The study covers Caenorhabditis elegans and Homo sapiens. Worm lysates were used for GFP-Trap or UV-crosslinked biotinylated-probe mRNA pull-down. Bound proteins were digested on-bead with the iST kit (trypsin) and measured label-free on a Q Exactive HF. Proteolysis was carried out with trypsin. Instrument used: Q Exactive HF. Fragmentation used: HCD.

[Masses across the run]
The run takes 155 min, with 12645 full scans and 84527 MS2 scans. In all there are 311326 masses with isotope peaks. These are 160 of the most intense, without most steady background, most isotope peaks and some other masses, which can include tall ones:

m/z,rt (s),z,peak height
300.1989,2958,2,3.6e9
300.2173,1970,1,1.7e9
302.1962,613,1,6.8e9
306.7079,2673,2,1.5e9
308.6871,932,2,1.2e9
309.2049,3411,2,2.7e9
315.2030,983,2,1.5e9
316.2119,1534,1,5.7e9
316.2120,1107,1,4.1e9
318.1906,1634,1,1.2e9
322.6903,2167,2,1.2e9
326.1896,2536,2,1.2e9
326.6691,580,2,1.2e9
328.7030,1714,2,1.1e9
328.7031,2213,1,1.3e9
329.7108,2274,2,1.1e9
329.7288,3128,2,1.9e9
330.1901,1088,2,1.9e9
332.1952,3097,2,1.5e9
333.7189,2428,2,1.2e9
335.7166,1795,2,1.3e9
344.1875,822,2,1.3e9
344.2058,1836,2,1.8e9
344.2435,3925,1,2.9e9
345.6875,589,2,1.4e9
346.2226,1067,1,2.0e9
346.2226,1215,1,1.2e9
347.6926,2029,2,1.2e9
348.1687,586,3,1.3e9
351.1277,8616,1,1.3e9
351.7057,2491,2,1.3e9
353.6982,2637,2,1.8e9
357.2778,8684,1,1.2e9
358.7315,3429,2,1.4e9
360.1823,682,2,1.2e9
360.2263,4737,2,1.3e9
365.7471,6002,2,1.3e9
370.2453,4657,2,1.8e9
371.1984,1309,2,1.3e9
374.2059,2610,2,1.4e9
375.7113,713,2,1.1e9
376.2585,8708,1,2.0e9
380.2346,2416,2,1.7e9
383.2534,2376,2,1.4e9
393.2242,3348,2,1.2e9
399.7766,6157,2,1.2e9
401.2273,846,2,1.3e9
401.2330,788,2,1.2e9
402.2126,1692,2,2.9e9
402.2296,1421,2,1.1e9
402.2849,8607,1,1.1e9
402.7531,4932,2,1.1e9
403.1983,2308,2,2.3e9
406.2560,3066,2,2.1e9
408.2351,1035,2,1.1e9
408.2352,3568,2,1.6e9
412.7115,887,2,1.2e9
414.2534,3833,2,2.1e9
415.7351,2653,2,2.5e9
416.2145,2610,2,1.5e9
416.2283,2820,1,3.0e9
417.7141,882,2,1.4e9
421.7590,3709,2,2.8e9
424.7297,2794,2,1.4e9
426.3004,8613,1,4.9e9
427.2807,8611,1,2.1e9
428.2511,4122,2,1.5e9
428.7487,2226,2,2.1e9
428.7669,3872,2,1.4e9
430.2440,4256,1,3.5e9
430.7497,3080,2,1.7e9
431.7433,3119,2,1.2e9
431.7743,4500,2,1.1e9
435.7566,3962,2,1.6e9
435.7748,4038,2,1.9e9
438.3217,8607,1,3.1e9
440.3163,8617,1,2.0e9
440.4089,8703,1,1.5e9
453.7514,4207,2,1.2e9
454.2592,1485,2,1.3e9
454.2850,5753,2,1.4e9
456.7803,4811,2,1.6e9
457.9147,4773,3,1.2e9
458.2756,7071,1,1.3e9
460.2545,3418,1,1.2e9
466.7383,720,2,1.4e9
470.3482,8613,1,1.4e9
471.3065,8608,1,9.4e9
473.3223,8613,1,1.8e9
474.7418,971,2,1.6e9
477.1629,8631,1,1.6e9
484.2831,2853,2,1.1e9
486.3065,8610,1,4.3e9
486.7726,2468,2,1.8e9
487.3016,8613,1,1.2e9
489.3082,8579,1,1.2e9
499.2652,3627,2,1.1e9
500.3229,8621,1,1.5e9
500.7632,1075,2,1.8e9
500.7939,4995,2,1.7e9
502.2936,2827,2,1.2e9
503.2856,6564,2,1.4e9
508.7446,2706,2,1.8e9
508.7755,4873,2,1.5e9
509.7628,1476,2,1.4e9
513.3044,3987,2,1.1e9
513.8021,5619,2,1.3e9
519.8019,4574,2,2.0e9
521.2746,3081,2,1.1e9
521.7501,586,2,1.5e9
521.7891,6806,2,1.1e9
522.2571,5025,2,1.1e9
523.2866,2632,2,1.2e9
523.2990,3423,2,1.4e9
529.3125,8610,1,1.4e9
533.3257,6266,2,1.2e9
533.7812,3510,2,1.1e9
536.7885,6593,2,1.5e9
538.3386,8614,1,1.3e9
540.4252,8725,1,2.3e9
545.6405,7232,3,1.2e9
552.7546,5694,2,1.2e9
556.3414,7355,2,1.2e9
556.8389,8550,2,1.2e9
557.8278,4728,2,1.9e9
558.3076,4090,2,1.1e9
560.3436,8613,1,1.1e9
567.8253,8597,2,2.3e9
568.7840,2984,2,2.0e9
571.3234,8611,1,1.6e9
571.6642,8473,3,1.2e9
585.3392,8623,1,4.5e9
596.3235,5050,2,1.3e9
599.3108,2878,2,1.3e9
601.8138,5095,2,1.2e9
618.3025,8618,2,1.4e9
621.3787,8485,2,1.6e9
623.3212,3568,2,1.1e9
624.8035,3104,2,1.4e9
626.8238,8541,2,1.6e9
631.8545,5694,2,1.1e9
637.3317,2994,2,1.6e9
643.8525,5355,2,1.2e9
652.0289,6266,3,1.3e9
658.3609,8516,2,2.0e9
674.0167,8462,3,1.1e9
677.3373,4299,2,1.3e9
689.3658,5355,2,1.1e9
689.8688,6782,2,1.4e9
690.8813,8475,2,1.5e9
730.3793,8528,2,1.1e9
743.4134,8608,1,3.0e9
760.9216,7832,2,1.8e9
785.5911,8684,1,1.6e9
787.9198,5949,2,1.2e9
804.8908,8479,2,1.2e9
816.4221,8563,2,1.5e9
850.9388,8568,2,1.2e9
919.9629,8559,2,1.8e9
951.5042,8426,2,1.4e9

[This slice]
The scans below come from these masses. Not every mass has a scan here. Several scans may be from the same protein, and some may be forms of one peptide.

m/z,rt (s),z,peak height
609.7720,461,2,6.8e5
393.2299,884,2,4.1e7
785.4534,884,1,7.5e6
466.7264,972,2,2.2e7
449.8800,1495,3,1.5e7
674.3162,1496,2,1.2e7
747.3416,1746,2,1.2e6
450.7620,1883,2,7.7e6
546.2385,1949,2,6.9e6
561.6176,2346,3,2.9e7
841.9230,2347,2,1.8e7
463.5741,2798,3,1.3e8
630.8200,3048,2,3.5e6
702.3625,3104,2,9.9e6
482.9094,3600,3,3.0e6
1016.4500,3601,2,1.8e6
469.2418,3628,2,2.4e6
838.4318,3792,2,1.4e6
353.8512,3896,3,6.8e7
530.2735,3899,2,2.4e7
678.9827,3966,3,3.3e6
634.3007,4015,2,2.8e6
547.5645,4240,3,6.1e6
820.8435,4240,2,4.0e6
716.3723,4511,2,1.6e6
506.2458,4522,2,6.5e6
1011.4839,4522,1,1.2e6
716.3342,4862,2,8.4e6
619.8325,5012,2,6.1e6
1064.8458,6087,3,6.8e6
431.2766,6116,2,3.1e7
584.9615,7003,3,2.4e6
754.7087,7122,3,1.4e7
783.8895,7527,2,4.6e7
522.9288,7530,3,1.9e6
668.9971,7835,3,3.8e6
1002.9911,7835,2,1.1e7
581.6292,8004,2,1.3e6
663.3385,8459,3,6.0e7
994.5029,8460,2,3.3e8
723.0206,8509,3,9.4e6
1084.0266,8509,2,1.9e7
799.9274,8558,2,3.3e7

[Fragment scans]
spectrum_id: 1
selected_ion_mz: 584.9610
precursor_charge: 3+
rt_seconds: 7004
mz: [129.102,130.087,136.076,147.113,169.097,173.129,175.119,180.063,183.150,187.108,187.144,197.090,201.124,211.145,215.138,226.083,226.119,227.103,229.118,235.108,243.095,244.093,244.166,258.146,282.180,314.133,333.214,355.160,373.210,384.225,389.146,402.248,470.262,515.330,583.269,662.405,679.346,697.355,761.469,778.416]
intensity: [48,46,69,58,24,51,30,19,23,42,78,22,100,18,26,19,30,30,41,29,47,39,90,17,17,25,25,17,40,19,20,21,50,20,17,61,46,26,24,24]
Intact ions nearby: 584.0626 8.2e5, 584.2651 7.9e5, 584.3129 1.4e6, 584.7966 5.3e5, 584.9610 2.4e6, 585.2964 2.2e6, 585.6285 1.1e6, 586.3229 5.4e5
Candidates:
1) LPSAGVGDMFVC(cam)SVK(cm)K (confidence 0.40)
Fragment annotation:
| m/z | ion |
|---|---|
| 129.102 | y_1-H2O+ |
| 130.087 | y_1-NH3+ |
| 147.113 | y_1+ |
| 183.150 | a_2+ |
| 211.145 | b_2+ |
| 333.214 | y_2+ |
| 679.346 | y_5+ |
| 697.355 | b_8+ |
| 778.416 | y_6+ |

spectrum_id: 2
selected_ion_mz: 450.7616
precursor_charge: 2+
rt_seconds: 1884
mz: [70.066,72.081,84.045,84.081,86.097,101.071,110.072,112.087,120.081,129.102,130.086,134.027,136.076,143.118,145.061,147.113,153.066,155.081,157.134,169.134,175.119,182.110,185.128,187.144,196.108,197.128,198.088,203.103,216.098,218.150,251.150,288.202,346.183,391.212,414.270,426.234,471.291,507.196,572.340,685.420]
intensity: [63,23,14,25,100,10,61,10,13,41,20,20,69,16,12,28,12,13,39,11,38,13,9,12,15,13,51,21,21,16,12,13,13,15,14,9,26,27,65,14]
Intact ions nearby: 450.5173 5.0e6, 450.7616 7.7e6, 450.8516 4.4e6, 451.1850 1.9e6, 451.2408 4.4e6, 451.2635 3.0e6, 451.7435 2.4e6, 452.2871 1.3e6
Candidates:
1) GSAITGPVAK (confidence 0.99)
Fragment annotation:
| m/z | ion |
|---|---|
| 70.066 | imm(P) |
| 72.081 | imm(V) |
| 84.081 | imm(K-NH3) |
| 86.097 | imm(L/I) |
| 129.102 | y_1-H2O+ |
| 130.086 | y_1-NH3+ |
| 145.061 | b_2+ |
| 147.113 | y_1+ |
| 155.081 | int. GP |
| 157.134 | int. AI-CO |
| 169.134 | int. PV-CO |
| 185.128 | int. AI |
| 197.128 | int. PV |
| 198.088 | b_3-H2O+ |
| 216.098 | b_3+ |
| 218.150 | y_2+ |
| 414.270 | y_4+ |
| 471.291 | y_5+ |
| 572.340 | y_6+ |
| 685.420 | y_7+ |

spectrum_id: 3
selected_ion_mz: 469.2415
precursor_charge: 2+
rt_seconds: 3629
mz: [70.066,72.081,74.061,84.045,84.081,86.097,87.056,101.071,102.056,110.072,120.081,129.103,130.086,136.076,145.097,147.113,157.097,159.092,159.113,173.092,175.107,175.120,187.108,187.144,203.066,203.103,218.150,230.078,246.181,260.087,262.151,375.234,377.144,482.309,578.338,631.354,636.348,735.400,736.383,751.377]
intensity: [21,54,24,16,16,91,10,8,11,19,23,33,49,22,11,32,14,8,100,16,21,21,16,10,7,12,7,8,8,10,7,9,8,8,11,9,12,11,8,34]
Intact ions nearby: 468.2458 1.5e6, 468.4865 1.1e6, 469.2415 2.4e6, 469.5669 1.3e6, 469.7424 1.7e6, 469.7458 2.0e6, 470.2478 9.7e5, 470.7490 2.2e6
Candidates:
1) SVDNFISR (confidence 0.98)
Fragment annotation:
| m/z | ion |
|---|---|
| 72.081 | imm(V) |
| 86.097 | imm(L/I) |
| 87.056 | imm(N) |
| 120.081 | imm(F) |
| 159.113 | a_2+ |
| 175.120 | y_1+ |
| 187.108 | b_2+ |
| 230.078 | int. DN |
| 262.151 | y_2+ |
| 375.234 | y_3+ |
| 377.144 | int. DNF |
| 636.348 | y_5+ |
| 751.377 | y_6+ |

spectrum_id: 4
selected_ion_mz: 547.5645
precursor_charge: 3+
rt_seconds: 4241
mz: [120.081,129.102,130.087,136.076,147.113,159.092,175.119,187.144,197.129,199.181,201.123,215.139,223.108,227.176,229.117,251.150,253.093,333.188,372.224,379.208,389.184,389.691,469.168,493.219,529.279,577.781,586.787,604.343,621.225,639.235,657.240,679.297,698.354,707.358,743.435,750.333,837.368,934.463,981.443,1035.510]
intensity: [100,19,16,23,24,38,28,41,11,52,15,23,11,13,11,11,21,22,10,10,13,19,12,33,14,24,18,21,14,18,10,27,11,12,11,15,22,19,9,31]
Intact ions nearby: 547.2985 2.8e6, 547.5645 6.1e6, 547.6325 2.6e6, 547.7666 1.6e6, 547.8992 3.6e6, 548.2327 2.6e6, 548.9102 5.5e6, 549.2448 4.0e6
Candidates:
1) HDTDSTFSAWC(cam)TGR (confidence 0.99)
Fragment annotation:
| m/z | ion |
|---|---|
| 120.081 | imm(F) |
| 159.092 | imm(W) |
| 175.119 | y_1+ |
| 253.093 | b_2+ |
| 333.188 | y_3+ |
| 469.168 | b_4+ |
| 493.219 | y_4+ |
| 639.235 | b_6-H2O+ |
| 679.297 | y_5+ |
| 750.333 | y_6+ |
| 837.368 | y_7+ |

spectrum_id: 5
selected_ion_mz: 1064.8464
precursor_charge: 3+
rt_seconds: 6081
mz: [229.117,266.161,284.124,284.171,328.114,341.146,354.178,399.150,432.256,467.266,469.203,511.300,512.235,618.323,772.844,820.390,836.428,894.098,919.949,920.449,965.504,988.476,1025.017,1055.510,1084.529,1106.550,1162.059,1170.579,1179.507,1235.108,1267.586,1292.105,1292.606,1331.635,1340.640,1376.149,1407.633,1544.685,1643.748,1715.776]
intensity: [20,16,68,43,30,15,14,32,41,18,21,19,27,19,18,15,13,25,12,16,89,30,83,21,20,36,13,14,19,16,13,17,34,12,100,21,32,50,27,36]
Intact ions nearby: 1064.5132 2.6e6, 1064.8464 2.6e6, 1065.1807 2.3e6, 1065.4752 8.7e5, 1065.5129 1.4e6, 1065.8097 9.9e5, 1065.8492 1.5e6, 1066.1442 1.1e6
Candidates:
1) IDYDLVN(deam)SVPMNIHGIGFSEEYEHPSVK picked at isotope +2 (confidence 0.15)
2) IDYDLVNSVPMNIHGIGFSEEYEHPSVK picked at isotope +3 (confidence 0.10)
3) IDYDLVNSVPMN(deam)IHGIGFSEEYEHPSVK picked at isotope +2 (confidence 0.05)
Either deamidation, or the instrument picked a heavier isotope.
Fragment annotation for the leading candidate:
| m/z | ion |
|---|---|
| 229.117 | b_2+ |
| 284.171 | y_5++ |
| 920.449 | b_17++ |
| 988.476 | y_8+ |
| 1715.776 | y_15+ |

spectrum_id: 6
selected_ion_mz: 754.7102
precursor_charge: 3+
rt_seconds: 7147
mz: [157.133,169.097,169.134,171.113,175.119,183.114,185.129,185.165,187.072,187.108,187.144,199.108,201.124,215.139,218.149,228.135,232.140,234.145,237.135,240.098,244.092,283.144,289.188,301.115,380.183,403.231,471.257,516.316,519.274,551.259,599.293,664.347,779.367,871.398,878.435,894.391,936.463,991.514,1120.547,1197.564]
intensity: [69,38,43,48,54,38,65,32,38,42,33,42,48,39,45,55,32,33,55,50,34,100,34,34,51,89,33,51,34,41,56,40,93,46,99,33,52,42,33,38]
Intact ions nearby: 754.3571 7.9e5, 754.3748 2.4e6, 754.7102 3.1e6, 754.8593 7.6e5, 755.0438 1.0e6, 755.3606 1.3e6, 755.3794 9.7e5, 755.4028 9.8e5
Candidates: no reliable match

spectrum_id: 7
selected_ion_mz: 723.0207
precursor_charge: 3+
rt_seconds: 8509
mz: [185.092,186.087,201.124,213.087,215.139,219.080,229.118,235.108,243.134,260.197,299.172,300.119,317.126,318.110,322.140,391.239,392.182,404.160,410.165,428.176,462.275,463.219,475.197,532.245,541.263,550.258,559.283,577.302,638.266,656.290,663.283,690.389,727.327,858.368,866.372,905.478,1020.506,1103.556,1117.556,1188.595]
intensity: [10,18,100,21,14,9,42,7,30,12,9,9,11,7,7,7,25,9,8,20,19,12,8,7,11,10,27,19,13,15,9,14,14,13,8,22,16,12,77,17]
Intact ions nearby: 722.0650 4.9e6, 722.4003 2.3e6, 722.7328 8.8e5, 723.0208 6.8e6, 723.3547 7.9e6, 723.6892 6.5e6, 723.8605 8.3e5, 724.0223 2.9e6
Candidates:
1) DLYASMGQIAPDSQIDAMIK (confidence 0.99)
Fragment annotation:
| m/z | ion |
|---|---|
| 185.092 | int. PD-CO |
| 186.087 | int. GQ |
| 201.124 | a_2+ |
| 213.087 | int. PD |
| 219.080 | int. SM |
| 229.118 | b_2+ |
| 235.108 | int. YA |
| 260.197 | y_2+ |
| 299.172 | int. GQI |
| 300.119 | int. PDS |
| 317.126 | int. MGQ |
| 318.110 | int. DAM |
| 322.140 | int. YAS |
| 391.239 | y_3+ |
| 392.182 | b_3+ |
| 404.160 | int. SMGQ |
| 428.176 | int. PDSQ |
| 462.275 | y_4+ |
| 463.219 | b_4+ |
| 532.245 | b_5-H2O+ |
| 541.263 | int. PDSQI |
| 550.258 | b_5+ |
| 559.283 | y_10++ |
| 577.302 | y_5+ |
| 656.290 | int. PDSQID |
| 663.283 | b_6-H2O+ |
| 690.389 | y_6+ |
| 866.372 | b_8+ |
| 905.478 | y_8+ |
| 1020.506 | y_9+ |
| 1117.556 | y_10+ |
| 1188.595 | y_11+ |

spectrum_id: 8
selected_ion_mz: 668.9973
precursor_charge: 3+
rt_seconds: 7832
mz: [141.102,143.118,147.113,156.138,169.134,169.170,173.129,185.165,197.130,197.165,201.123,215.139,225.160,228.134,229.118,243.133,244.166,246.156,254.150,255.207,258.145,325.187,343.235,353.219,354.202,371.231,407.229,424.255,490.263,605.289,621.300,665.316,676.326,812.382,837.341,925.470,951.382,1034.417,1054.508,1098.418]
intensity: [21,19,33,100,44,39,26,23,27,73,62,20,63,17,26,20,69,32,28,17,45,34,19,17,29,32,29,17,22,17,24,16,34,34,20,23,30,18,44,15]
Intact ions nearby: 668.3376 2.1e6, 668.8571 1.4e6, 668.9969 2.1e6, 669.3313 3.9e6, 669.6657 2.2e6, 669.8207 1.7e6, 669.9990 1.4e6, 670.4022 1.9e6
Candidates:
1) ISLGLPVGAVM(ox)N(deam)C(cam)ADNTGAK (confidence 0.85)
Fragment annotation:
| m/z | ion |
|---|---|
| 147.113 | y_1+ |
| 173.129 | a_2+ |
| 201.123 | b_2+ |
| 228.134 | int. VGA |
| 254.150 | int. PVG |
| 258.145 | y_3-NH3+ |
| 325.187 | int. PVGA |
| 343.235 | a_4+ |
| 353.219 | b_4-H2O+ |
| 371.231 | b_4+ |
| 424.255 | int. PVGAV |
| 490.263 | y_5+ |
| 605.289 | y_6+ |
| 676.326 | y_7+ |
| 951.382 | y_9+ |
| 1034.417 | y_10-CH4SO+ |
| 1098.418 | y_10+ |

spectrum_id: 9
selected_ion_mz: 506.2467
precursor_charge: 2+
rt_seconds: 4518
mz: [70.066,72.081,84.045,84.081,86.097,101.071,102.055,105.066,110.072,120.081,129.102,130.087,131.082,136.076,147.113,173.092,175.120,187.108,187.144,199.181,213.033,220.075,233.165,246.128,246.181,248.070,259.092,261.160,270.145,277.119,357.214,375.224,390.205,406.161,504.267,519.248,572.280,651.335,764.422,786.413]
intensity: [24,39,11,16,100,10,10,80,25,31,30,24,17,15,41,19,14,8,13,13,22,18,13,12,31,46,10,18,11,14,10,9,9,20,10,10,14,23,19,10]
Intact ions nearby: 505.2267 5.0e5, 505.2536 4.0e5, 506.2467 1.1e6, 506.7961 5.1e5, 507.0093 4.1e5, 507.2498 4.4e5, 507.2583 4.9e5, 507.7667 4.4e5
Candidates:
1) SC(cam)LFEEVK (confidence 0.99)
Fragment annotation:
| m/z | ion |
|---|---|
| 72.081 | imm(V) |
| 84.045 | imm(E-H2O) |
| 84.081 | imm(K-NH3) |
| 86.097 | imm(L/I) |
| 102.055 | imm(E) |
| 120.081 | imm(F) |
| 129.102 | y_1-H2O+ |
| 130.087 | y_1-NH3+ |
| 147.113 | y_1+ |
| 220.075 | a_2+ |
| 233.165 | int. LF-CO |
| 246.181 | y_2+ |
| 248.070 | b_2+ |
| 259.092 | int. EE |
| 261.160 | int. LF |
| 277.119 | int. FE |
| 357.214 | y_3-H2O+ |
| 375.224 | y_3+ |
| 390.205 | int. LFE |
| 406.161 | int. FEE |
| 504.267 | y_4+ |
| 519.248 | int. LFEE |
| 651.335 | y_5+ |
| 764.422 | y_6+ |

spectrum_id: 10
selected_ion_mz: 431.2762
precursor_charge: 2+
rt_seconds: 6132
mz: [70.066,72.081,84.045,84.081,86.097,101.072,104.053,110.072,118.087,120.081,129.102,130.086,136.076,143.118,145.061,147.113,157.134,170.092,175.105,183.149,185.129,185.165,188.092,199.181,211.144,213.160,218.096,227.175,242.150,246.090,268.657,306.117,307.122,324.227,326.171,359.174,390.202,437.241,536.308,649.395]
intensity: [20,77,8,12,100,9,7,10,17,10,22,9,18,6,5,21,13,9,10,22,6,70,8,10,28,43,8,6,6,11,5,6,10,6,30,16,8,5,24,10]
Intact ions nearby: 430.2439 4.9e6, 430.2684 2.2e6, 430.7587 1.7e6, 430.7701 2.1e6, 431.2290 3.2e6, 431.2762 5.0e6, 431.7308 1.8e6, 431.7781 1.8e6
Candidates: no reliable match

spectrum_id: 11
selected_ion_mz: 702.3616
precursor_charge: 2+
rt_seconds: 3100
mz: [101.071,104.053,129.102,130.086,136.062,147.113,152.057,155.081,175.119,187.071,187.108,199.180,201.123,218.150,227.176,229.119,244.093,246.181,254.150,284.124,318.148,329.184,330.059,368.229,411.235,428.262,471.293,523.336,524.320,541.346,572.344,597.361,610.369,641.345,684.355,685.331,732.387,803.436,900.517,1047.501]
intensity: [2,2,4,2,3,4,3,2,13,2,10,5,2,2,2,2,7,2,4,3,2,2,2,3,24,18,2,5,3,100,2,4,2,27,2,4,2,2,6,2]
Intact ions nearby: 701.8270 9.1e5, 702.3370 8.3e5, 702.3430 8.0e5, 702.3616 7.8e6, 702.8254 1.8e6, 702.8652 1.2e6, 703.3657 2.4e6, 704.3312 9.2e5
Candidates:
1) GEMK(cm)GSAITGPVAK (confidence 0.40)
Fragment annotation:
| m/z | ion |
|---|---|
| 104.053 | imm(M) |
| 129.102 | y_1-H2O+ |
| 130.086 | y_1-NH3+ |
| 147.113 | y_1+ |
| 187.071 | b_2+ |
| 201.123 | y_2-NH3+ |
| 218.150 | y_2+ |
| 471.293 | y_5+ |
| 572.344 | y_6+ |
| 900.517 | y_10+ |

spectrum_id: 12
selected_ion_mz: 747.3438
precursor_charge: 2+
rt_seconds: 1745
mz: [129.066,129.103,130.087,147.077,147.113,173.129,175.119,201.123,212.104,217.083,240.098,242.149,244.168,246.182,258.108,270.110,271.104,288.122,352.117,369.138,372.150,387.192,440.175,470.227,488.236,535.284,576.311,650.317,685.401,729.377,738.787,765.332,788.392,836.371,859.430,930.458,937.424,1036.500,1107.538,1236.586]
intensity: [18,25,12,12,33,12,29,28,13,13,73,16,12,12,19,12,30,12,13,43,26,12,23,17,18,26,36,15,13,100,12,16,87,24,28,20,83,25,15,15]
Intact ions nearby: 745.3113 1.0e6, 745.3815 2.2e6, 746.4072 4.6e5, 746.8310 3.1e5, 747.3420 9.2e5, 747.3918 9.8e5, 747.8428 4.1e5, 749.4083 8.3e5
Candidates:
1) EQEAVTADDTATSR (confidence 0.99)
Fragment annotation:
| m/z | ion |
|---|---|
| 175.119 | y_1+ |
| 240.098 | b_2-H2O+ |
| 258.108 | b_2+ |
| 270.110 | int. TAD-H2O |
| 288.122 | int. TAD |
| 369.138 | b_3-H2O+ |
| 440.175 | b_4-H2O+ |
| 535.284 | y_5+ |
| 650.317 | y_6+ |
| 765.332 | y_7+ |
| 836.371 | y_8+ |
| 937.424 | y_9+ |
| 1036.500 | y_10+ |
| 1107.538 | y_11+ |
| 1236.586 | y_12+ |

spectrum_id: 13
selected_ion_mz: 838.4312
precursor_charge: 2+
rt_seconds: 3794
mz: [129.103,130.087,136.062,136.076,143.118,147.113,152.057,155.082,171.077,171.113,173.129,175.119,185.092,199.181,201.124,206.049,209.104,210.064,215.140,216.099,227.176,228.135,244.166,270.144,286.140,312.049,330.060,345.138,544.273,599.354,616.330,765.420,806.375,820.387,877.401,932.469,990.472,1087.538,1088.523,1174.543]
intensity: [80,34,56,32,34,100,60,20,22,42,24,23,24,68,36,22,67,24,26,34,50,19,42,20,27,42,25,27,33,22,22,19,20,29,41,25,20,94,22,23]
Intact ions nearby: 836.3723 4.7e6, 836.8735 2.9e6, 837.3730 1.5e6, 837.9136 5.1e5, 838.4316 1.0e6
Candidates:
1) ILTSSSPLGNQSDTQK (confidence 0.90)
Fragment annotation:
| m/z | ion |
|---|---|
| 129.103 | y_1-H2O+ |
| 130.087 | y_1-NH3+ |
| 147.113 | y_1+ |
| 199.181 | a_2+ |
| 227.176 | b_2+ |
| 345.138 | int. DTQ |
| 544.273 | y_10++ |
| 820.387 | y_7+ |
| 877.401 | y_8+ |
| 1087.538 | y_10+ |

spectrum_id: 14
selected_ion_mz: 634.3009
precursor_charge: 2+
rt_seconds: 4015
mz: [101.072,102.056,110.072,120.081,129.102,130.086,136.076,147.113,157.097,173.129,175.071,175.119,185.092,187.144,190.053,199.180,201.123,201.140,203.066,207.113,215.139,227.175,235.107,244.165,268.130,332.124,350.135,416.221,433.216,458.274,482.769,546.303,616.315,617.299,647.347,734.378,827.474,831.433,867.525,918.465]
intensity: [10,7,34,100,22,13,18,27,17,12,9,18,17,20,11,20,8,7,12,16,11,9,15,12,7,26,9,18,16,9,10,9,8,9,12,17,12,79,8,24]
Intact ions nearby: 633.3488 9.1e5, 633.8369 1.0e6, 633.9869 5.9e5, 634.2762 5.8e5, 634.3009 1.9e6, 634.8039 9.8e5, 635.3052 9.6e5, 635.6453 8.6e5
Candidates:
1) DSFSPSTLSNGR (confidence 0.99)
Fragment annotation:
| m/z | ion |
|---|---|
| 120.081 | imm(F) |
| 157.097 | int. SP-CO |
| 173.129 | int. LS-CO |
| 175.071 | a_2+ |
| 175.119 | y_1+ |
| 185.092 | int. SP |
| 187.144 | int. TL-CO |
| 201.123 | int. LS |
| 203.066 | b_2+ |
| 207.113 | int. SF-CO |
| 215.139 | int. TL |
| 235.107 | int. SF |
| 332.124 | b_3-H2O+ |
| 350.135 | b_3+ |
| 416.221 | y_8++ |
| 433.216 | y_4+ |
| 546.303 | y_5+ |
| 647.347 | y_6+ |
| 734.378 | y_7+ |
| 831.433 | y_8+ |
| 918.465 | y_9+ |

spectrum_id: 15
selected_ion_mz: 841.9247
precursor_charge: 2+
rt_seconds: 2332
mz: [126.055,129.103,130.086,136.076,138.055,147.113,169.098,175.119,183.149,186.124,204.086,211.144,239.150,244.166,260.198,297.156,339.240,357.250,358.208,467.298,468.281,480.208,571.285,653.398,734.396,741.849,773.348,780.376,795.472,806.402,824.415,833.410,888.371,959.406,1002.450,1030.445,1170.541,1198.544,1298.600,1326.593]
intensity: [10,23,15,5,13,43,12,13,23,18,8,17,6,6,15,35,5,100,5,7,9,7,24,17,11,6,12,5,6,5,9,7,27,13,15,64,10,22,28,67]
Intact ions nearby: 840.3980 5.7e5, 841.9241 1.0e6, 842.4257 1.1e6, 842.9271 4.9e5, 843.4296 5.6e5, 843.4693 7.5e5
Candidates:
1) VREADSDDAAPAQPLK (confidence 0.99)
Fragment annotation:
| m/z | ion |
|---|---|
| 129.103 | y_1-H2O+ |
| 130.086 | y_1-NH3+ |
| 147.113 | y_1+ |
| 169.098 | int. AP |
| 183.149 | int. PL-CO |
| 211.144 | int. PL |
| 239.150 | b_2-NH3+ |
| 260.198 | y_2+ |
| 297.156 | int. PAQ |
| 339.240 | y_3-H2O+ |
| 357.250 | y_3+ |
| 467.298 | y_4-H2O+ |
| 468.281 | y_4-NH3+ |
| 480.208 | b_9++ |
| 571.285 | b_5+ |
| 653.398 | y_6+ |
| 773.348 | b_7+ |
| 795.472 | y_8+ |
| 833.410 | prec-NH3++ |
| 888.371 | b_8+ |
| 959.406 | b_9+ |
| 1002.450 | a_10+ |
| 1030.445 | b_10+ |
| 1170.541 | a_12+ |
| 1198.544 | b_12+ |
| 1298.600 | a_13+ |
| 1326.593 | b_13+ |

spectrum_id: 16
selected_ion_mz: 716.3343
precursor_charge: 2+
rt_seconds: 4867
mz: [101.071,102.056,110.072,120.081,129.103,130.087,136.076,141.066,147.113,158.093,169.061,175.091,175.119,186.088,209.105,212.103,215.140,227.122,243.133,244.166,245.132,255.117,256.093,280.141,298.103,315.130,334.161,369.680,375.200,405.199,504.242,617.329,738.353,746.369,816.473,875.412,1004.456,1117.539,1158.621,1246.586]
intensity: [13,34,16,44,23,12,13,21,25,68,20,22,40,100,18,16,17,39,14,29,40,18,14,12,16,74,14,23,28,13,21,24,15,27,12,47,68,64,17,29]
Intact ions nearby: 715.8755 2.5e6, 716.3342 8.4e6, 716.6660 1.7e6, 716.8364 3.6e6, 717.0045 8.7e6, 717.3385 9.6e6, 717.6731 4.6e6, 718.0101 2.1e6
Candidates:
1) NAELEEELEAER (confidence 0.99)
Fragment annotation:
| m/z | ion |
|---|---|
| 102.056 | imm(E) |
| 158.093 | a_2+ |
| 169.061 | b_2-NH3+ |
| 175.119 | y_1+ |
| 186.088 | b_2+ |
| 215.140 | int. EL-CO |
| 243.133 | int. EL |
| 298.103 | b_3-NH3+ |
| 315.130 | b_3+ |
| 375.200 | y_3+ |
| 504.242 | y_4+ |
| 617.329 | y_5+ |
| 746.369 | y_6+ |
| 875.412 | y_7+ |
| 1004.456 | y_8+ |
| 1117.539 | y_9+ |
| 1246.586 | y_10+ |

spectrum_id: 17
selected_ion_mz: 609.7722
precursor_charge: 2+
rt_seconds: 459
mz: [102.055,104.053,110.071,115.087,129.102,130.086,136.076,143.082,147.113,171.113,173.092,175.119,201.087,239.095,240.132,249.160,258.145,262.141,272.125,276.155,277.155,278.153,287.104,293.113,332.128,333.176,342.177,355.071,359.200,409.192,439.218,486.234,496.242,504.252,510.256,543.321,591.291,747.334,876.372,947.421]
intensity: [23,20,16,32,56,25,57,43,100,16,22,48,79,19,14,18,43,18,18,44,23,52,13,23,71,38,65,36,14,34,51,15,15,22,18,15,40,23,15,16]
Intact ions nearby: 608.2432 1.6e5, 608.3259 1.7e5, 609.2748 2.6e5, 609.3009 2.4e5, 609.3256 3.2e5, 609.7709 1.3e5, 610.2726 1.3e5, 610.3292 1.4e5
Candidates:
1) AAEAENESNQR (confidence 0.99)
Fragment annotation:
| m/z | ion |
|---|---|
| 102.055 | imm(E) |
| 115.087 | a_2+ |
| 143.082 | b_2+ |
| 175.119 | y_1+ |
| 272.125 | b_3+ |
| 486.234 | y_4-H2O+ |
| 504.252 | y_4+ |
| 747.334 | y_6+ |
| 876.372 | y_7+ |
| 947.421 | y_8+ |

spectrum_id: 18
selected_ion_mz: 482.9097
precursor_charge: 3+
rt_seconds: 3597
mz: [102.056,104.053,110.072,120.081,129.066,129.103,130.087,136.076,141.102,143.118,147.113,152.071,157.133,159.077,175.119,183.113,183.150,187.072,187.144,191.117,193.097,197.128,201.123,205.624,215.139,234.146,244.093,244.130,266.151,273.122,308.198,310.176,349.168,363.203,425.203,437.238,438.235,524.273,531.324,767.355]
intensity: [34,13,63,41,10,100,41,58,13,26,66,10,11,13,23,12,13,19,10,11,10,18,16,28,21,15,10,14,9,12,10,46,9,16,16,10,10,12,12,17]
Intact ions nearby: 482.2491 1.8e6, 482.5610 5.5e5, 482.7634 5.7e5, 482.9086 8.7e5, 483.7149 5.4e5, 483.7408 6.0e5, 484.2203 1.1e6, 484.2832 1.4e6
Candidates:
1) GK(cm)PPIEGGEVDYK (confidence 0.75)
Fragment annotation:
| m/z | ion |
|---|---|
| 102.056 | imm(E) |
| 129.103 | y_1-H2O+ |
| 130.087 | y_1-NH3+ |
| 136.076 | imm(Y) |
| 147.113 | y_1+ |
| 244.093 | int. EGG |
| 244.130 | b_2+ |
| 308.198 | int. PPI |
| 310.176 | y_2+ |
| 425.203 | y_3+ |
| 437.238 | int. PPIE |
| 438.235 | b_4+ |
| 524.273 | y_4+ |
| 767.355 | y_7+ |

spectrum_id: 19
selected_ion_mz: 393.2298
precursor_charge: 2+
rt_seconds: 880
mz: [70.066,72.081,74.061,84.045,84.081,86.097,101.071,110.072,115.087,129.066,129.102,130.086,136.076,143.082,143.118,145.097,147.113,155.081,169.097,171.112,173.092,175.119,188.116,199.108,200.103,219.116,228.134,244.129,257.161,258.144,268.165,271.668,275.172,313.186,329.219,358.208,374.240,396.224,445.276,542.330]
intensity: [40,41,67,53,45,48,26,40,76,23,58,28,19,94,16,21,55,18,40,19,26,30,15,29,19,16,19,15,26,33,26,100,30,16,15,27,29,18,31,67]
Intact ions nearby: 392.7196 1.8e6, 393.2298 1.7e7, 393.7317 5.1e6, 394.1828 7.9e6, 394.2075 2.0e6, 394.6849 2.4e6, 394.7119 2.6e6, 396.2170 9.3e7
Candidates:
1) AATPAVQK (confidence 0.99)
Fragment annotation:
| m/z | ion |
|---|---|
| 70.066 | imm(P) |
| 72.081 | imm(V) |
| 74.061 | imm(T) |
| 84.045 | imm(Q-NH3) |
| 84.081 | imm(K-NH3) |
| 101.071 | imm(Q) |
| 115.087 | a_2+ |
| 129.102 | y_1-H2O+ |
| 130.086 | y_1-NH3+ |
| 143.082 | b_2+ |
| 143.118 | int. AV-CO |
| 145.097 | int. AT-CO |
| 147.113 | y_1+ |
| 155.081 | int. AT-H2O |
| 169.097 | int. PA |
| 171.112 | int. AV |
| 173.092 | int. AT |
| 199.108 | int. TP |
| 228.134 | int. VQ |
| 244.129 | b_3+ |
| 257.161 | y_2-H2O+ |
| 258.144 | y_2-NH3+ |
| 268.165 | int. PAV |
| 271.668 | y_5++ |
| 275.172 | y_2+ |
| 313.186 | y_6-H2O++ |
| 374.240 | y_3+ |
| 396.224 | int. PAVQ |
| 445.276 | y_4+ |
| 542.330 | y_5+ |

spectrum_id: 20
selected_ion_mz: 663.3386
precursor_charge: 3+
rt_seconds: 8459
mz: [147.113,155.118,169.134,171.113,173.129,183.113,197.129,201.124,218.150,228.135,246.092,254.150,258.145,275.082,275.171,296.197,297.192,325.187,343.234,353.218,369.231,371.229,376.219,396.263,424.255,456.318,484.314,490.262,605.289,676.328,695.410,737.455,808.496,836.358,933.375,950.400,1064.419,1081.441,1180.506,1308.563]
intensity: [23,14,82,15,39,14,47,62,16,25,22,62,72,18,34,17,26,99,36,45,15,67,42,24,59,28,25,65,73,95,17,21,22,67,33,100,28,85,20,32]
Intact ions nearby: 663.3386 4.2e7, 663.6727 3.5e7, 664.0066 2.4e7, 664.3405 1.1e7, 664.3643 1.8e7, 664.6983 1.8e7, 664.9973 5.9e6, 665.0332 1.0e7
Relative to scan 8, this peptide measures about 16.98 Da lighter. Shared peaks include that scan's b_2+, b_4+, y_1+, y_5+, y_6+ and y_7+. Shifted by that mass: that scan's y_10+ to 1081.441.
Candidates:
1) ISLGLPVGAVMNC(cam)ADNTGAK (confidence 0.99)
Fragment annotation:
| m/z | ion |
|---|---|
| 147.113 | y_1+ |
| 169.134 | int. PV-CO |
| 171.113 | int. LG |
| 173.129 | a_2+ |
| 183.113 | b_2-H2O+ |
| 197.129 | int. PV |
| 201.124 | b_2+ |
| 218.150 | y_2+ |
| 228.135 | int. VGA |
| 246.092 | int. MN |
| 254.150 | int. PVG |
| 258.145 | y_3-NH3+ |
| 275.082 | int. NC(cam) |
| 275.171 | y_3+ |
| 296.197 | b_3-H2O+ |
| 325.187 | int. PVGA |
| 343.234 | a_4+ |
| 353.218 | b_4-H2O+ |
| 371.229 | b_4+ |
| 376.219 | y_4+ |
| 424.255 | int. PVGAV |
| 456.318 | a_5+ |
| 484.314 | b_5+ |
| 490.262 | y_5+ |
| 605.289 | y_6+ |
| 676.328 | y_7+ |
| 737.455 | b_8+ |
| 808.496 | b_9+ |
| 836.358 | y_8+ |
| 933.375 | y_9-NH3+ |
| 950.400 | y_9+ |
| 1064.419 | y_10-NH3+ |
| 1081.441 | y_10+ |
| 1180.506 | y_11+ |
| 1308.563 | y_13+ |

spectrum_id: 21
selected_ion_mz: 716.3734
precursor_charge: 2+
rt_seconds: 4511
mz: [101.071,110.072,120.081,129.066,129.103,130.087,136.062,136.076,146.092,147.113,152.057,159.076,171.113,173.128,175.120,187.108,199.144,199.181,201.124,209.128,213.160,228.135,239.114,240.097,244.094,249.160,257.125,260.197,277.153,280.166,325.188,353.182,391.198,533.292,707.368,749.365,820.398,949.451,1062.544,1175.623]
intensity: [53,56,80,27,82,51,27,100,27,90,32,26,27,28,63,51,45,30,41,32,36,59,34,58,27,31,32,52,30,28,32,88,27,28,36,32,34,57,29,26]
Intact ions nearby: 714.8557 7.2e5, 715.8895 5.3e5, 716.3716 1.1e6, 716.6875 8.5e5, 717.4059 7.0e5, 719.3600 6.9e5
Candidates:
1) QQLIEASESADLK (confidence 0.99)
Fragment annotation:
| m/z | ion |
|---|---|
| 101.071 | a_1+ |
| 129.103 | y_1-H2O+ |
| 130.087 | y_1-NH3+ |
| 147.113 | y_1+ |
| 159.076 | int. AS |
| 239.114 | b_2-H2O+ |
| 240.097 | b_2-NH3+ |
| 257.125 | b_2+ |
| 260.197 | y_2+ |
| 353.182 | b_3-NH3+ |
| 533.292 | y_5+ |
| 707.368 | prec-H2O++ |
| 749.365 | y_7+ |
| 820.398 | y_8+ |
| 949.451 | y_9+ |
| 1062.544 | y_10+ |
| 1175.623 | y_11+ |

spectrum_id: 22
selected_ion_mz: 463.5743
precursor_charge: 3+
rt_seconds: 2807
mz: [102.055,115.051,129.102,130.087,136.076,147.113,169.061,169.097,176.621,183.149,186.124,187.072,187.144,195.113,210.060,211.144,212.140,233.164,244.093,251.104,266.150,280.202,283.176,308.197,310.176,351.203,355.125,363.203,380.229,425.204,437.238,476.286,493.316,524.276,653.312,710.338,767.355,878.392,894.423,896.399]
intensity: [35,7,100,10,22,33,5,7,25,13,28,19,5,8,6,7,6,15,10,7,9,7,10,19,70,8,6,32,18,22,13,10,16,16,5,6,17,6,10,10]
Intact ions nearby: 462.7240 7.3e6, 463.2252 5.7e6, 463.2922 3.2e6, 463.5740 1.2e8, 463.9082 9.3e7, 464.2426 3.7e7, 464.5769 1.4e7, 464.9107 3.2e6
Candidates:
1) GKPPIEGGEVDYK (confidence 0.99)
Fragment annotation:
| m/z | ion |
|---|---|
| 102.055 | imm(E) |
| 115.051 | int. GG |
| 129.102 | y_1-H2O+ |
| 130.087 | y_1-NH3+ |
| 136.076 | imm(Y) |
| 147.113 | y_1+ |
| 169.061 | int. EG-H2O |
| 169.097 | b_2-NH3+ |
| 183.149 | int. PI-CO |
| 186.124 | b_2+ |
| 187.072 | int. EG |
| 195.113 | int. PP |
| 211.144 | int. PI |
| 244.093 | int. EGG |
| 266.150 | b_3-NH3+ |
| 283.176 | b_3+ |
| 308.197 | int. PPI |
| 310.176 | y_2+ |
| 363.203 | b_4-NH3+ |
| 380.229 | b_4+ |
| 425.204 | y_3+ |
| 437.238 | int. PPIE |
| 476.286 | b_5-NH3+ |
| 493.316 | b_5+ |
| 524.276 | y_4+ |
| 653.312 | y_5+ |
| 710.338 | y_6+ |
| 767.355 | y_7+ |
| 878.392 | y_8-H2O+ |
| 896.399 | y_8+ |

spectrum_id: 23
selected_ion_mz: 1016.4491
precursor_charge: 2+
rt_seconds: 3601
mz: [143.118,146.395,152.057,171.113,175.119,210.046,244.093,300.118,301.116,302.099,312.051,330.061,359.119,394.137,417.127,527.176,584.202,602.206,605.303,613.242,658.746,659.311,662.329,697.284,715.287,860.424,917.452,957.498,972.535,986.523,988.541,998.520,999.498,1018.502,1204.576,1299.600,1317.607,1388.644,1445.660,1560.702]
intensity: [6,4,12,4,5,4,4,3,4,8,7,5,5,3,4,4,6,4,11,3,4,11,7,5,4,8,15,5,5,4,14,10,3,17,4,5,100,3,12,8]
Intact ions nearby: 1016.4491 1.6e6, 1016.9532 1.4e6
Candidates:
1) GIDGEDGAP(ox)GETGPTGPP(ox)GYR (confidence 0.70)
Fragment annotation:
| m/z | ion |
|---|---|
| 143.118 | a_2+ |
| 171.113 | b_2+ |
| 175.119 | y_1+ |
| 244.093 | int. DGA |
| 300.118 | int. P(ox)GE |
| 302.099 | int. DGE |
| 359.119 | int. GEDG |
| 417.127 | int. DGED |
| 605.303 | y_5+ |
| 659.311 | y_13++ |
| 662.329 | y_6+ |
| 697.284 | b_8-H2O+ |
| 715.287 | b_8+ |
| 860.424 | y_8+ |
| 917.452 | y_9+ |
| 1018.502 | y_10+ |
| 1204.576 | y_12+ |
| 1299.600 | y_13-H2O+ |
| 1317.607 | y_13+ |
| 1388.644 | y_14+ |
| 1445.660 | y_15+ |
| 1560.702 | y_16+ |

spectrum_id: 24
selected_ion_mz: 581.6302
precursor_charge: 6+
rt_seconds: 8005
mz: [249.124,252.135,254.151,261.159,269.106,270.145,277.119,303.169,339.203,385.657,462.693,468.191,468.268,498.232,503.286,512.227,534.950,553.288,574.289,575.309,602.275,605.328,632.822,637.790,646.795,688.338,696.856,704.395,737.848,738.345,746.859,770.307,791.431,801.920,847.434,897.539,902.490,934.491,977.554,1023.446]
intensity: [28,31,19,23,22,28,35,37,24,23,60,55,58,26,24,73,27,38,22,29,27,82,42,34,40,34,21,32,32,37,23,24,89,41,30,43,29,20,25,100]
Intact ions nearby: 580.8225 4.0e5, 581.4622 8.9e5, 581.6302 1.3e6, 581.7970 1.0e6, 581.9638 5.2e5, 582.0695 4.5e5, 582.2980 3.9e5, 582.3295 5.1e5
Candidates:
1) MHSYHNPGVPTALSIFEPLQDGSTISVHGHVR picked at isotope +1 (confidence 0.90)
Fragment annotation:
| m/z | ion |
|---|---|
| 249.124 | int. FE-CO |
| 252.135 | int. PTA-H2O |
| 254.151 | int. PGV |
| 261.159 | int. IF |
| 269.106 | b_2+ |
| 270.145 | int. PTA |
| 277.119 | int. FE |
| 303.169 | y_5++ |
| 339.203 | int. PLQ |
| 385.657 | b_6++ |
| 462.693 | b_8++ |
| 468.268 | y_4+ |
| 498.232 | b_14+++ |
| 503.286 | y_9++ |
| 512.227 | b_9++ |
| 534.950 | y_15+++ |
| 575.309 | y_11++ |
| 602.275 | b_11-H2O++ |
| 605.328 | y_5+ |
| 632.822 | y_12++ |
| 637.790 | b_12-H2O++ |
| 646.795 | b_12++ |
| 688.338 | y_13-NH3++ |
| 696.856 | y_13++ |
| 704.395 | y_6+ |
| 737.848 | b_14-H2O++ |
| 738.345 | b_14-NH3++ |
| 746.859 | b_14++ |
| 770.307 | b_6+ |
| 791.431 | y_7+ |
| 801.920 | y_15++ |
| 1023.446 | b_9+ |

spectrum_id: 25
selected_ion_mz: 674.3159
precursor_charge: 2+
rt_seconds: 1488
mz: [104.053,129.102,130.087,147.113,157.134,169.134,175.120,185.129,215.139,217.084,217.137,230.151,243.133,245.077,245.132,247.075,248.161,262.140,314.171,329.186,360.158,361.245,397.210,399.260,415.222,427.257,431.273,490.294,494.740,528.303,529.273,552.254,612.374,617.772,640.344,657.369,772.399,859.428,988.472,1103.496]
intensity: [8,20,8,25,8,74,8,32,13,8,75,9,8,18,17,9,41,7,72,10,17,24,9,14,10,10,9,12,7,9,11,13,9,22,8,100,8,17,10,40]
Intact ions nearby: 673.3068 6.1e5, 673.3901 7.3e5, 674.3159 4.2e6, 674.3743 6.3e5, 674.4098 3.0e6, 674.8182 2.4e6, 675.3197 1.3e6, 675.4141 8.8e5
Candidates:
1) LMDESDPERQK (confidence 0.99)
Fragment annotation:
| m/z | ion |
|---|---|
| 104.053 | imm(M) |
| 129.102 | y_1-H2O+ |
| 130.087 | y_1-NH3+ |
| 147.113 | y_1+ |
| 217.084 | int. ES |
| 217.137 | a_2+ |
| 245.077 | int. DE |
| 245.132 | b_2+ |
| 247.075 | int. MD |
| 329.186 | y_5++ |
| 360.158 | b_3+ |
| 431.273 | y_3+ |
| 494.740 | y_8++ |
| 552.254 | y_9++ |
| 617.772 | y_10++ |
| 640.344 | y_5-NH3+ |
| 657.369 | y_5+ |
| 772.399 | y_6+ |
| 859.428 | y_7+ |
| 988.472 | y_8+ |
| 1103.496 | y_9+ |

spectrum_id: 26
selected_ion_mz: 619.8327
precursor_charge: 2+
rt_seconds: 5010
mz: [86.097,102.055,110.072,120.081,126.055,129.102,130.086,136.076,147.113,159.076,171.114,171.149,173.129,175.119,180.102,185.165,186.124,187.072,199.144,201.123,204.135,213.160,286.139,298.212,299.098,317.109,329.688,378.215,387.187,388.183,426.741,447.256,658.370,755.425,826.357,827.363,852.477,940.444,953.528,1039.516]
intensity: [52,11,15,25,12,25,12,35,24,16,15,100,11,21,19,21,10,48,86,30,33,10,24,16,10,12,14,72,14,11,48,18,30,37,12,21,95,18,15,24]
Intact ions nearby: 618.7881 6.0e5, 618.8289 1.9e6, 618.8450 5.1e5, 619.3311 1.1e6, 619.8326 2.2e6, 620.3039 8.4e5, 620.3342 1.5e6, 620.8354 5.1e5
Candidates:
1) GEVTPPPAMLAR (confidence 0.99)
Fragment annotation:
| m/z | ion |
|---|---|
| 86.097 | imm(L/I) |
| 102.055 | imm(E) |
| 159.076 | a_2+ |
| 173.129 | int. VT-CO |
| 175.119 | y_1+ |
| 187.072 | b_2+ |
| 201.123 | int. VT |
| 286.139 | b_3+ |
| 329.688 | y_6++ |
| 378.215 | y_7++ |
| 387.187 | b_4+ |
| 426.741 | y_8++ |
| 658.370 | y_6+ |
| 755.425 | y_7+ |
| 852.477 | y_8+ |
| 953.528 | y_9+ |

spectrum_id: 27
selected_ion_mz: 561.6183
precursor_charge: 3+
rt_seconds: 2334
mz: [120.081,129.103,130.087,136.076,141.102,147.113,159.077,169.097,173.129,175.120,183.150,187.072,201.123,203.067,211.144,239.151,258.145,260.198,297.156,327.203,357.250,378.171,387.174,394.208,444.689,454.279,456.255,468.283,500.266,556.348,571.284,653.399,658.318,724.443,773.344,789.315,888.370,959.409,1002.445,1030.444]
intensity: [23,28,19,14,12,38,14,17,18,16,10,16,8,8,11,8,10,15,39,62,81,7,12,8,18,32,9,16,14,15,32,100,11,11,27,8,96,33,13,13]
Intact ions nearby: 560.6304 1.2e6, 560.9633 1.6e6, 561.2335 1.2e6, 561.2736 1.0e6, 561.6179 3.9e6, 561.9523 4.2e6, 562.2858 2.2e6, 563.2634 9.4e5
The same neutral mass as scan 15, in a different charge state and at about the same time. The peaks in common include scan 15's b_7+, b_8+, b_9+, b_10+, y_1+, y_2+, y_3+ and y_6+.
Candidates:
1) VREADSDDAAPAQPLK (confidence 0.99)
Fragment annotation:
| m/z | ion |
|---|---|
| 120.081 | b_2-NH3++ |
| 129.103 | y_1-H2O+ |
| 130.087 | y_1-NH3+ |
| 141.102 | int. AP-CO |
| 147.113 | y_1+ |
| 159.077 | int. AD-CO |
| 169.097 | int. AP |
| 183.150 | int. PL-CO |
| 187.072 | int. AD |
| 203.067 | int. DS |
| 211.144 | int. PL |
| 239.151 | b_2-NH3+ |
| 260.198 | y_2+ |
| 297.156 | int. PAQ |
| 327.203 | y_6++ |
| 357.250 | y_3+ |
| 378.171 | b_7-H2O++ |
| 387.174 | b_7++ |
| 394.208 | int. PAQP |
| 444.689 | b_8++ |
| 456.255 | b_4+ |
| 468.283 | y_4-NH3+ |
| 556.348 | y_5+ |
| 571.284 | b_5+ |
| 653.399 | y_6+ |
| 658.318 | b_6+ |
| 724.443 | y_7+ |
| 773.344 | b_7+ |
| 888.370 | b_8+ |
| 959.409 | b_9+ |
| 1002.445 | a_10+ |
| 1030.444 | b_10+ |

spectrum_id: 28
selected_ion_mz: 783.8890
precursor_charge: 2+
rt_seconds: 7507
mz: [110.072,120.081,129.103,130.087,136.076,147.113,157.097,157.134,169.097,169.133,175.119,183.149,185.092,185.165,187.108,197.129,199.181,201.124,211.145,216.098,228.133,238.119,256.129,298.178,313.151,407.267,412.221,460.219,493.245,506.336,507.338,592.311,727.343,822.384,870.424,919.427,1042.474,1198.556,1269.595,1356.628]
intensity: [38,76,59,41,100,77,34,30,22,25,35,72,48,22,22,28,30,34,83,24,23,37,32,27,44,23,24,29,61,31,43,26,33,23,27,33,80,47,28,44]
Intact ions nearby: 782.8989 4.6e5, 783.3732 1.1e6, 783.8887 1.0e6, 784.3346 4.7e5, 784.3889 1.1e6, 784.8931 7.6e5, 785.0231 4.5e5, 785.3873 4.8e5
Candidates:
1) LPSAGVGDMFVC(cam)SVK (confidence 0.99)
Fragment annotation:
| m/z | ion |
|---|---|
| 120.081 | imm(F) |
| 129.103 | y_1-H2O+ |
| 130.087 | y_1-NH3+ |
| 147.113 | y_1+ |
| 157.097 | int. GV |
| 169.097 | int. SV-H2O |
| 183.149 | a_2+ |
| 185.092 | int. PS |
| 187.108 | int. SV |
| 211.145 | b_2+ |
| 216.098 | int. SAG |
| 228.133 | int. AGV |
| 238.119 | int. PSA-H2O |
| 256.129 | int. PSA |
| 298.178 | b_3+ |
| 313.151 | int. PSAG |
| 412.221 | int. PSAGV |
| 493.245 | y_4+ |
| 592.311 | y_5+ |
| 727.343 | y_14++ |
| 870.424 | y_7+ |
| 1042.474 | y_9+ |
| 1198.556 | y_11+ |
| 1269.595 | y_12+ |
| 1356.628 | y_13+ |

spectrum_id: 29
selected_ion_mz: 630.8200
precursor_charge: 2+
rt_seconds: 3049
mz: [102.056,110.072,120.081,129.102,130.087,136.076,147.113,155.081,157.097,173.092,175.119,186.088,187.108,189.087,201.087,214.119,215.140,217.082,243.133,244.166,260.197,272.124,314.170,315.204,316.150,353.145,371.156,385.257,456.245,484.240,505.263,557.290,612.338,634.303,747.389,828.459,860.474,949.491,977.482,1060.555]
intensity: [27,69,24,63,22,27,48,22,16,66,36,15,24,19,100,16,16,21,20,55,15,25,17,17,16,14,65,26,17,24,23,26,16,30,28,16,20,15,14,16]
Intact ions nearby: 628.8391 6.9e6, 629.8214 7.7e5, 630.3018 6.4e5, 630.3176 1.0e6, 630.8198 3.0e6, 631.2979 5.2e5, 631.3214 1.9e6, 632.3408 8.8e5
Candidates:
1) AEAELIETQEK (confidence 0.99)
Fragment annotation:
| m/z | ion |
|---|---|
| 102.056 | imm(E) |
| 129.102 | y_1-H2O+ |
| 130.087 | y_1-NH3+ |
| 147.113 | y_1+ |
| 173.092 | a_2+ |
| 201.087 | b_2+ |
| 272.124 | b_3+ |
| 314.170 | int. AEL |
| 505.263 | y_4+ |
| 634.303 | y_5+ |
| 747.389 | y_6+ |
| 860.474 | y_7+ |
| 1060.555 | y_9+ |

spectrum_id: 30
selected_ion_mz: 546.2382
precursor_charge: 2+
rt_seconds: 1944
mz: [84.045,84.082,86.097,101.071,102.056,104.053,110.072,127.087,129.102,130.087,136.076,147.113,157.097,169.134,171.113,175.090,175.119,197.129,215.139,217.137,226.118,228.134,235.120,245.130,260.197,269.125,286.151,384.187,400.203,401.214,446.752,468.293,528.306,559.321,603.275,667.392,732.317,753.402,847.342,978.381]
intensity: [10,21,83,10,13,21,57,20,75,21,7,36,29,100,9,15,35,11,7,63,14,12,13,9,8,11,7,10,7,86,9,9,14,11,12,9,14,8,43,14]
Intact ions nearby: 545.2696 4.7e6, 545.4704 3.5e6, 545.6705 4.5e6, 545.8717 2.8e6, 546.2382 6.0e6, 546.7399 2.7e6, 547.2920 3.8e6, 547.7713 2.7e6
Relative to scan 25, the neutral mass is about 256.16 Da lighter. The peaks in common include scan 25's b_2+. Shifted by that mass: scan 25's y_3+ to 175.119 (y_1+ here), y_5+ to 401.214 (y_3+ here), y_7+ to 603.275 (y_5+ here), y_8+ to 732.317 (y_6+ here), y_9+ to 847.342 (y_7+ here).
Candidates:
1) LMDESDPER (confidence 0.99)
Fragment annotation:
| m/z | ion |
|---|---|
| 84.045 | imm(E-H2O) |
| 86.097 | imm(L/I) |
| 102.056 | imm(E) |
| 104.053 | imm(M) |
| 175.119 | y_1+ |
| 217.137 | a_2+ |
| 245.130 | b_2+ |
| 286.151 | y_2-H2O+ |
| 384.187 | y_3-NH3+ |
| 401.214 | y_3+ |
| 603.275 | y_5+ |
| 732.317 | y_6+ |
| 847.342 | y_7+ |
| 978.381 | y_8+ |

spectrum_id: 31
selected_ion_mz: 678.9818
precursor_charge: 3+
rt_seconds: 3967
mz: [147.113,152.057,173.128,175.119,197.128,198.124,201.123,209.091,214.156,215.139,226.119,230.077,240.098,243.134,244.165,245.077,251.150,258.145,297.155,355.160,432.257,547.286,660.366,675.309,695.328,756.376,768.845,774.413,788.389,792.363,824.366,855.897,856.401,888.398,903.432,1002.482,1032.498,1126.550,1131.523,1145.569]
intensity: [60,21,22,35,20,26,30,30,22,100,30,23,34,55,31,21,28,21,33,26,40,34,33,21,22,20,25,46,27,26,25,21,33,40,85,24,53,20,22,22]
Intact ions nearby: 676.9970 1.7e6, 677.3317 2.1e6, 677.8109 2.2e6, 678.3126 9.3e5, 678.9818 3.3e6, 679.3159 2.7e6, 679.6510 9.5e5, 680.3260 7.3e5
Candidates:
1) LEQQM(ox)DELEENIDREK (confidence 0.99)
Fragment annotation:
| m/z | ion |
|---|---|
| 147.113 | y_1+ |
| 215.139 | a_2+ |
| 243.134 | b_2+ |
| 245.077 | int. DE |
| 258.145 | y_2-H2O+ |
| 432.257 | y_3+ |
| 547.286 | y_4+ |
| 660.366 | y_5+ |
| 695.328 | y_11++ |
| 768.845 | y_12++ |
| 774.413 | y_6+ |
| 824.366 | y_13-NH3++ |
| 888.398 | y_14-NH3++ |
| 1032.498 | y_8+ |
| 1145.569 | y_9+ |

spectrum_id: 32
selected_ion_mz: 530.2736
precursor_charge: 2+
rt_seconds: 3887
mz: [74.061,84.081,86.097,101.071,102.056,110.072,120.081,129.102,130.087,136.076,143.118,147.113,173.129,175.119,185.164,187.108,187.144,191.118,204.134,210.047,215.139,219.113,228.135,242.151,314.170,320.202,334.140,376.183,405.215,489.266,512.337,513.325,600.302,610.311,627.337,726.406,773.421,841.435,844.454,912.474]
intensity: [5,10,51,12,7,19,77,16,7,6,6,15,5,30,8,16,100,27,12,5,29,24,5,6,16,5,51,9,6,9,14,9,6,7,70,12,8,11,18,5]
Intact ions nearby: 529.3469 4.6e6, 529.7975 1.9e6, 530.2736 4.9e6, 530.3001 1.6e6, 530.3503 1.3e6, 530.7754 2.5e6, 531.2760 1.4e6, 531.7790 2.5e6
Candidates:
1) FADVPAHFR (confidence 0.99)
Fragment annotation:
| m/z | ion |
|---|---|
| 110.072 | imm(H) |
| 120.081 | imm(F) |
| 175.119 | y_1+ |
| 191.118 | a_2+ |
| 219.113 | b_2+ |
| 314.170 | y_5++ |
| 334.140 | b_3+ |
| 610.311 | y_5-NH3+ |
| 627.337 | y_5+ |
| 726.406 | y_6+ |
| 841.435 | y_7+ |
| 912.474 | y_8+ |

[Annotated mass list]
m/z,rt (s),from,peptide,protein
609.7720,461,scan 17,AAEAENESNQR,Kinesin motor domain-containing protein (X5M5W2)
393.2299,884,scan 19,AATPAVQK,nucl-1
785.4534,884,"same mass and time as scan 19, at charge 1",AATPAVQK,nucl-1
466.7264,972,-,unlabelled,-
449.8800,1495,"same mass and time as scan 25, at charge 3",LMDESDPERQK,ccdc-47
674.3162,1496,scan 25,LMDESDPERQK,ccdc-47
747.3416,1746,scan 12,EQEAVTADDTATSR,Kinesin motor domain-containing protein (X5M5W2)
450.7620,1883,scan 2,GSAITGPVAK,rpl-23 (or a close relative)
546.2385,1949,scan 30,LMDESDPER,ccdc-47
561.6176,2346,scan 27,VREADSDDAAPAQPLK,ccdc-47
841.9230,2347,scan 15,VREADSDDAAPAQPLK,ccdc-47
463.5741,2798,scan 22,GKPPIEGGEVDYK,mlc-2 (or a close relative)
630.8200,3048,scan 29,AEAELIETQEK,Kinesin motor domain-containing protein (X5M5W2)
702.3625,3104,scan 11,GEMK(cm)GSAITGPVAK (only a guess),"rpl-23 (or a close relative), if the peptide is right"
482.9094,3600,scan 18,GK(cm)PPIEGGEVDYK (uncertain),"mlc-2 (or a close relative), if the peptide is right"
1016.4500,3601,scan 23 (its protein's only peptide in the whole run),GIDGEDGAP(ox)GETGPTGPP(ox)GYR (uncertain),"dpy-10, if the peptide is right (rests on one peptide)"
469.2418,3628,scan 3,SVDNFISR,let-502
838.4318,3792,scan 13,ILTSSSPLGNQSDTQK,Kinesin motor domain-containing protein (X5M5W2)
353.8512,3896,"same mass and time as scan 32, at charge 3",FADVPAHFR,ccdc-47
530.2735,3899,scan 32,FADVPAHFR,ccdc-47
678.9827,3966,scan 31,LEQQM(ox)DELEENIDREK,myo-3
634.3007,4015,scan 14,DSFSPSTLSNGR,C17C3.1
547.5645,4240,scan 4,HDTDSTFSAWC(cam)TGR,ccdc-47
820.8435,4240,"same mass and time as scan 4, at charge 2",HDTDSTFSAWC(cam)TGR,ccdc-47
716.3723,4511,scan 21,QQLIEASESADLK,Kinesin motor domain-containing protein (X5M5W2)
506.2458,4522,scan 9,SC(cam)LFEEVK,"39S ribosomal protein L33, mitochondrial (Q7YTL0)"
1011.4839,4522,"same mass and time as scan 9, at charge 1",SC(cam)LFEEVK,"39S ribosomal protein L33, mitochondrial (Q7YTL0)"
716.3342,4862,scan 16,NAELEEELEAER,myo-3
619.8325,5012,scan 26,GEVTPPPAMLAR,C17C3.1
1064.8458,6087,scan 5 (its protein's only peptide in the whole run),IDYDLVN(deam)SVPMNIHGIGFSEEYEHPSVK picked at isotope +2 (only a guess),"K06H7.2, if the peptide is right (rests on one peptide)"
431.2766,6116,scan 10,unlabelled,-
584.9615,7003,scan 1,LPSAGVGDMFVC(cam)SVK(cm)K (only a guess),"rpl-23, if the peptide is right"
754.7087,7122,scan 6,unlabelled,-
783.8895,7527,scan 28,LPSAGVGDMFVC(cam)SVK,rpl-23
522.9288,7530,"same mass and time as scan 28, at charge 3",LPSAGVGDMFVC(cam)SVK,rpl-23
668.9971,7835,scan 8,ISLGLPVGAVM(ox)N(deam)C(cam)ADNTGAK,rpl-23
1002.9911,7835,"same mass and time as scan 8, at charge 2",ISLGLPVGAVM(ox)N(deam)C(cam)ADNTGAK,rpl-23
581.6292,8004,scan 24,MHSYHNPGVPTALSIFEPLQDGSTISVHGHVR picked at isotope +1,lec-10
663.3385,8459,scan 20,ISLGLPVGAVMNC(cam)ADNTGAK,rpl-23
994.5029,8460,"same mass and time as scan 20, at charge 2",ISLGLPVGAVMNC(cam)ADNTGAK,rpl-23
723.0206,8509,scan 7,DLYASMGQIAPDSQIDAMIK,mlc-2 (or a close relative)
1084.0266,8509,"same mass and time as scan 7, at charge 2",DLYASMGQIAPDSQIDAMIK,mlc-2 (or a close relative)
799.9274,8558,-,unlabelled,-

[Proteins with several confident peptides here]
- Scans 2, 8, 20 and 28: 3 peptides of Large ribosomal subunit protein uL14 (rpl-23, P48158). These scans cover residues 16-35, 52-66 and 114-123 of its 140 residues. 1 of the peptides could also come from a close relative. Scans 1 and 11 may belong here too.
- Scans 4, 15, 25, 27, 30 and 32: 5 peptides of PAT complex subunit CCDC47 (ccdc-47, Q23382). These scans cover residues 74-98, 167-180 and 408-418 of its 442 residues.
- Scans 7 and 22: 2 peptides of Myosin regulatory light chain 2 (mlc-2, P19626). These scans cover residues 51-70 and 141-153 of its 170 residues. Each could also come from a close relative. Scan 18 may belong here too.
- Scans 12, 13, 17, 21 and 29: 5 peptides of Kinesin motor domain-containing protein (CELE_T28C6.7, X5M5W2). These scans cover residues 877-890, 1026-1041, 1198-1208, 1797-1807 and 2104-2116 of its 2318 residues.
- Scans 14 and 26: 2 peptides of Palmitoyl-CoA hydrolase (C17C3.1, Q9BIA9). These scans cover residues 63-74 and 195-206 of its 357 residues.
- Scans 16 and 31: 2 peptides of Myosin-3 (myo-3, P12844). These scans cover residues 1040-1055 and 1128-1139 of its 1969 residues.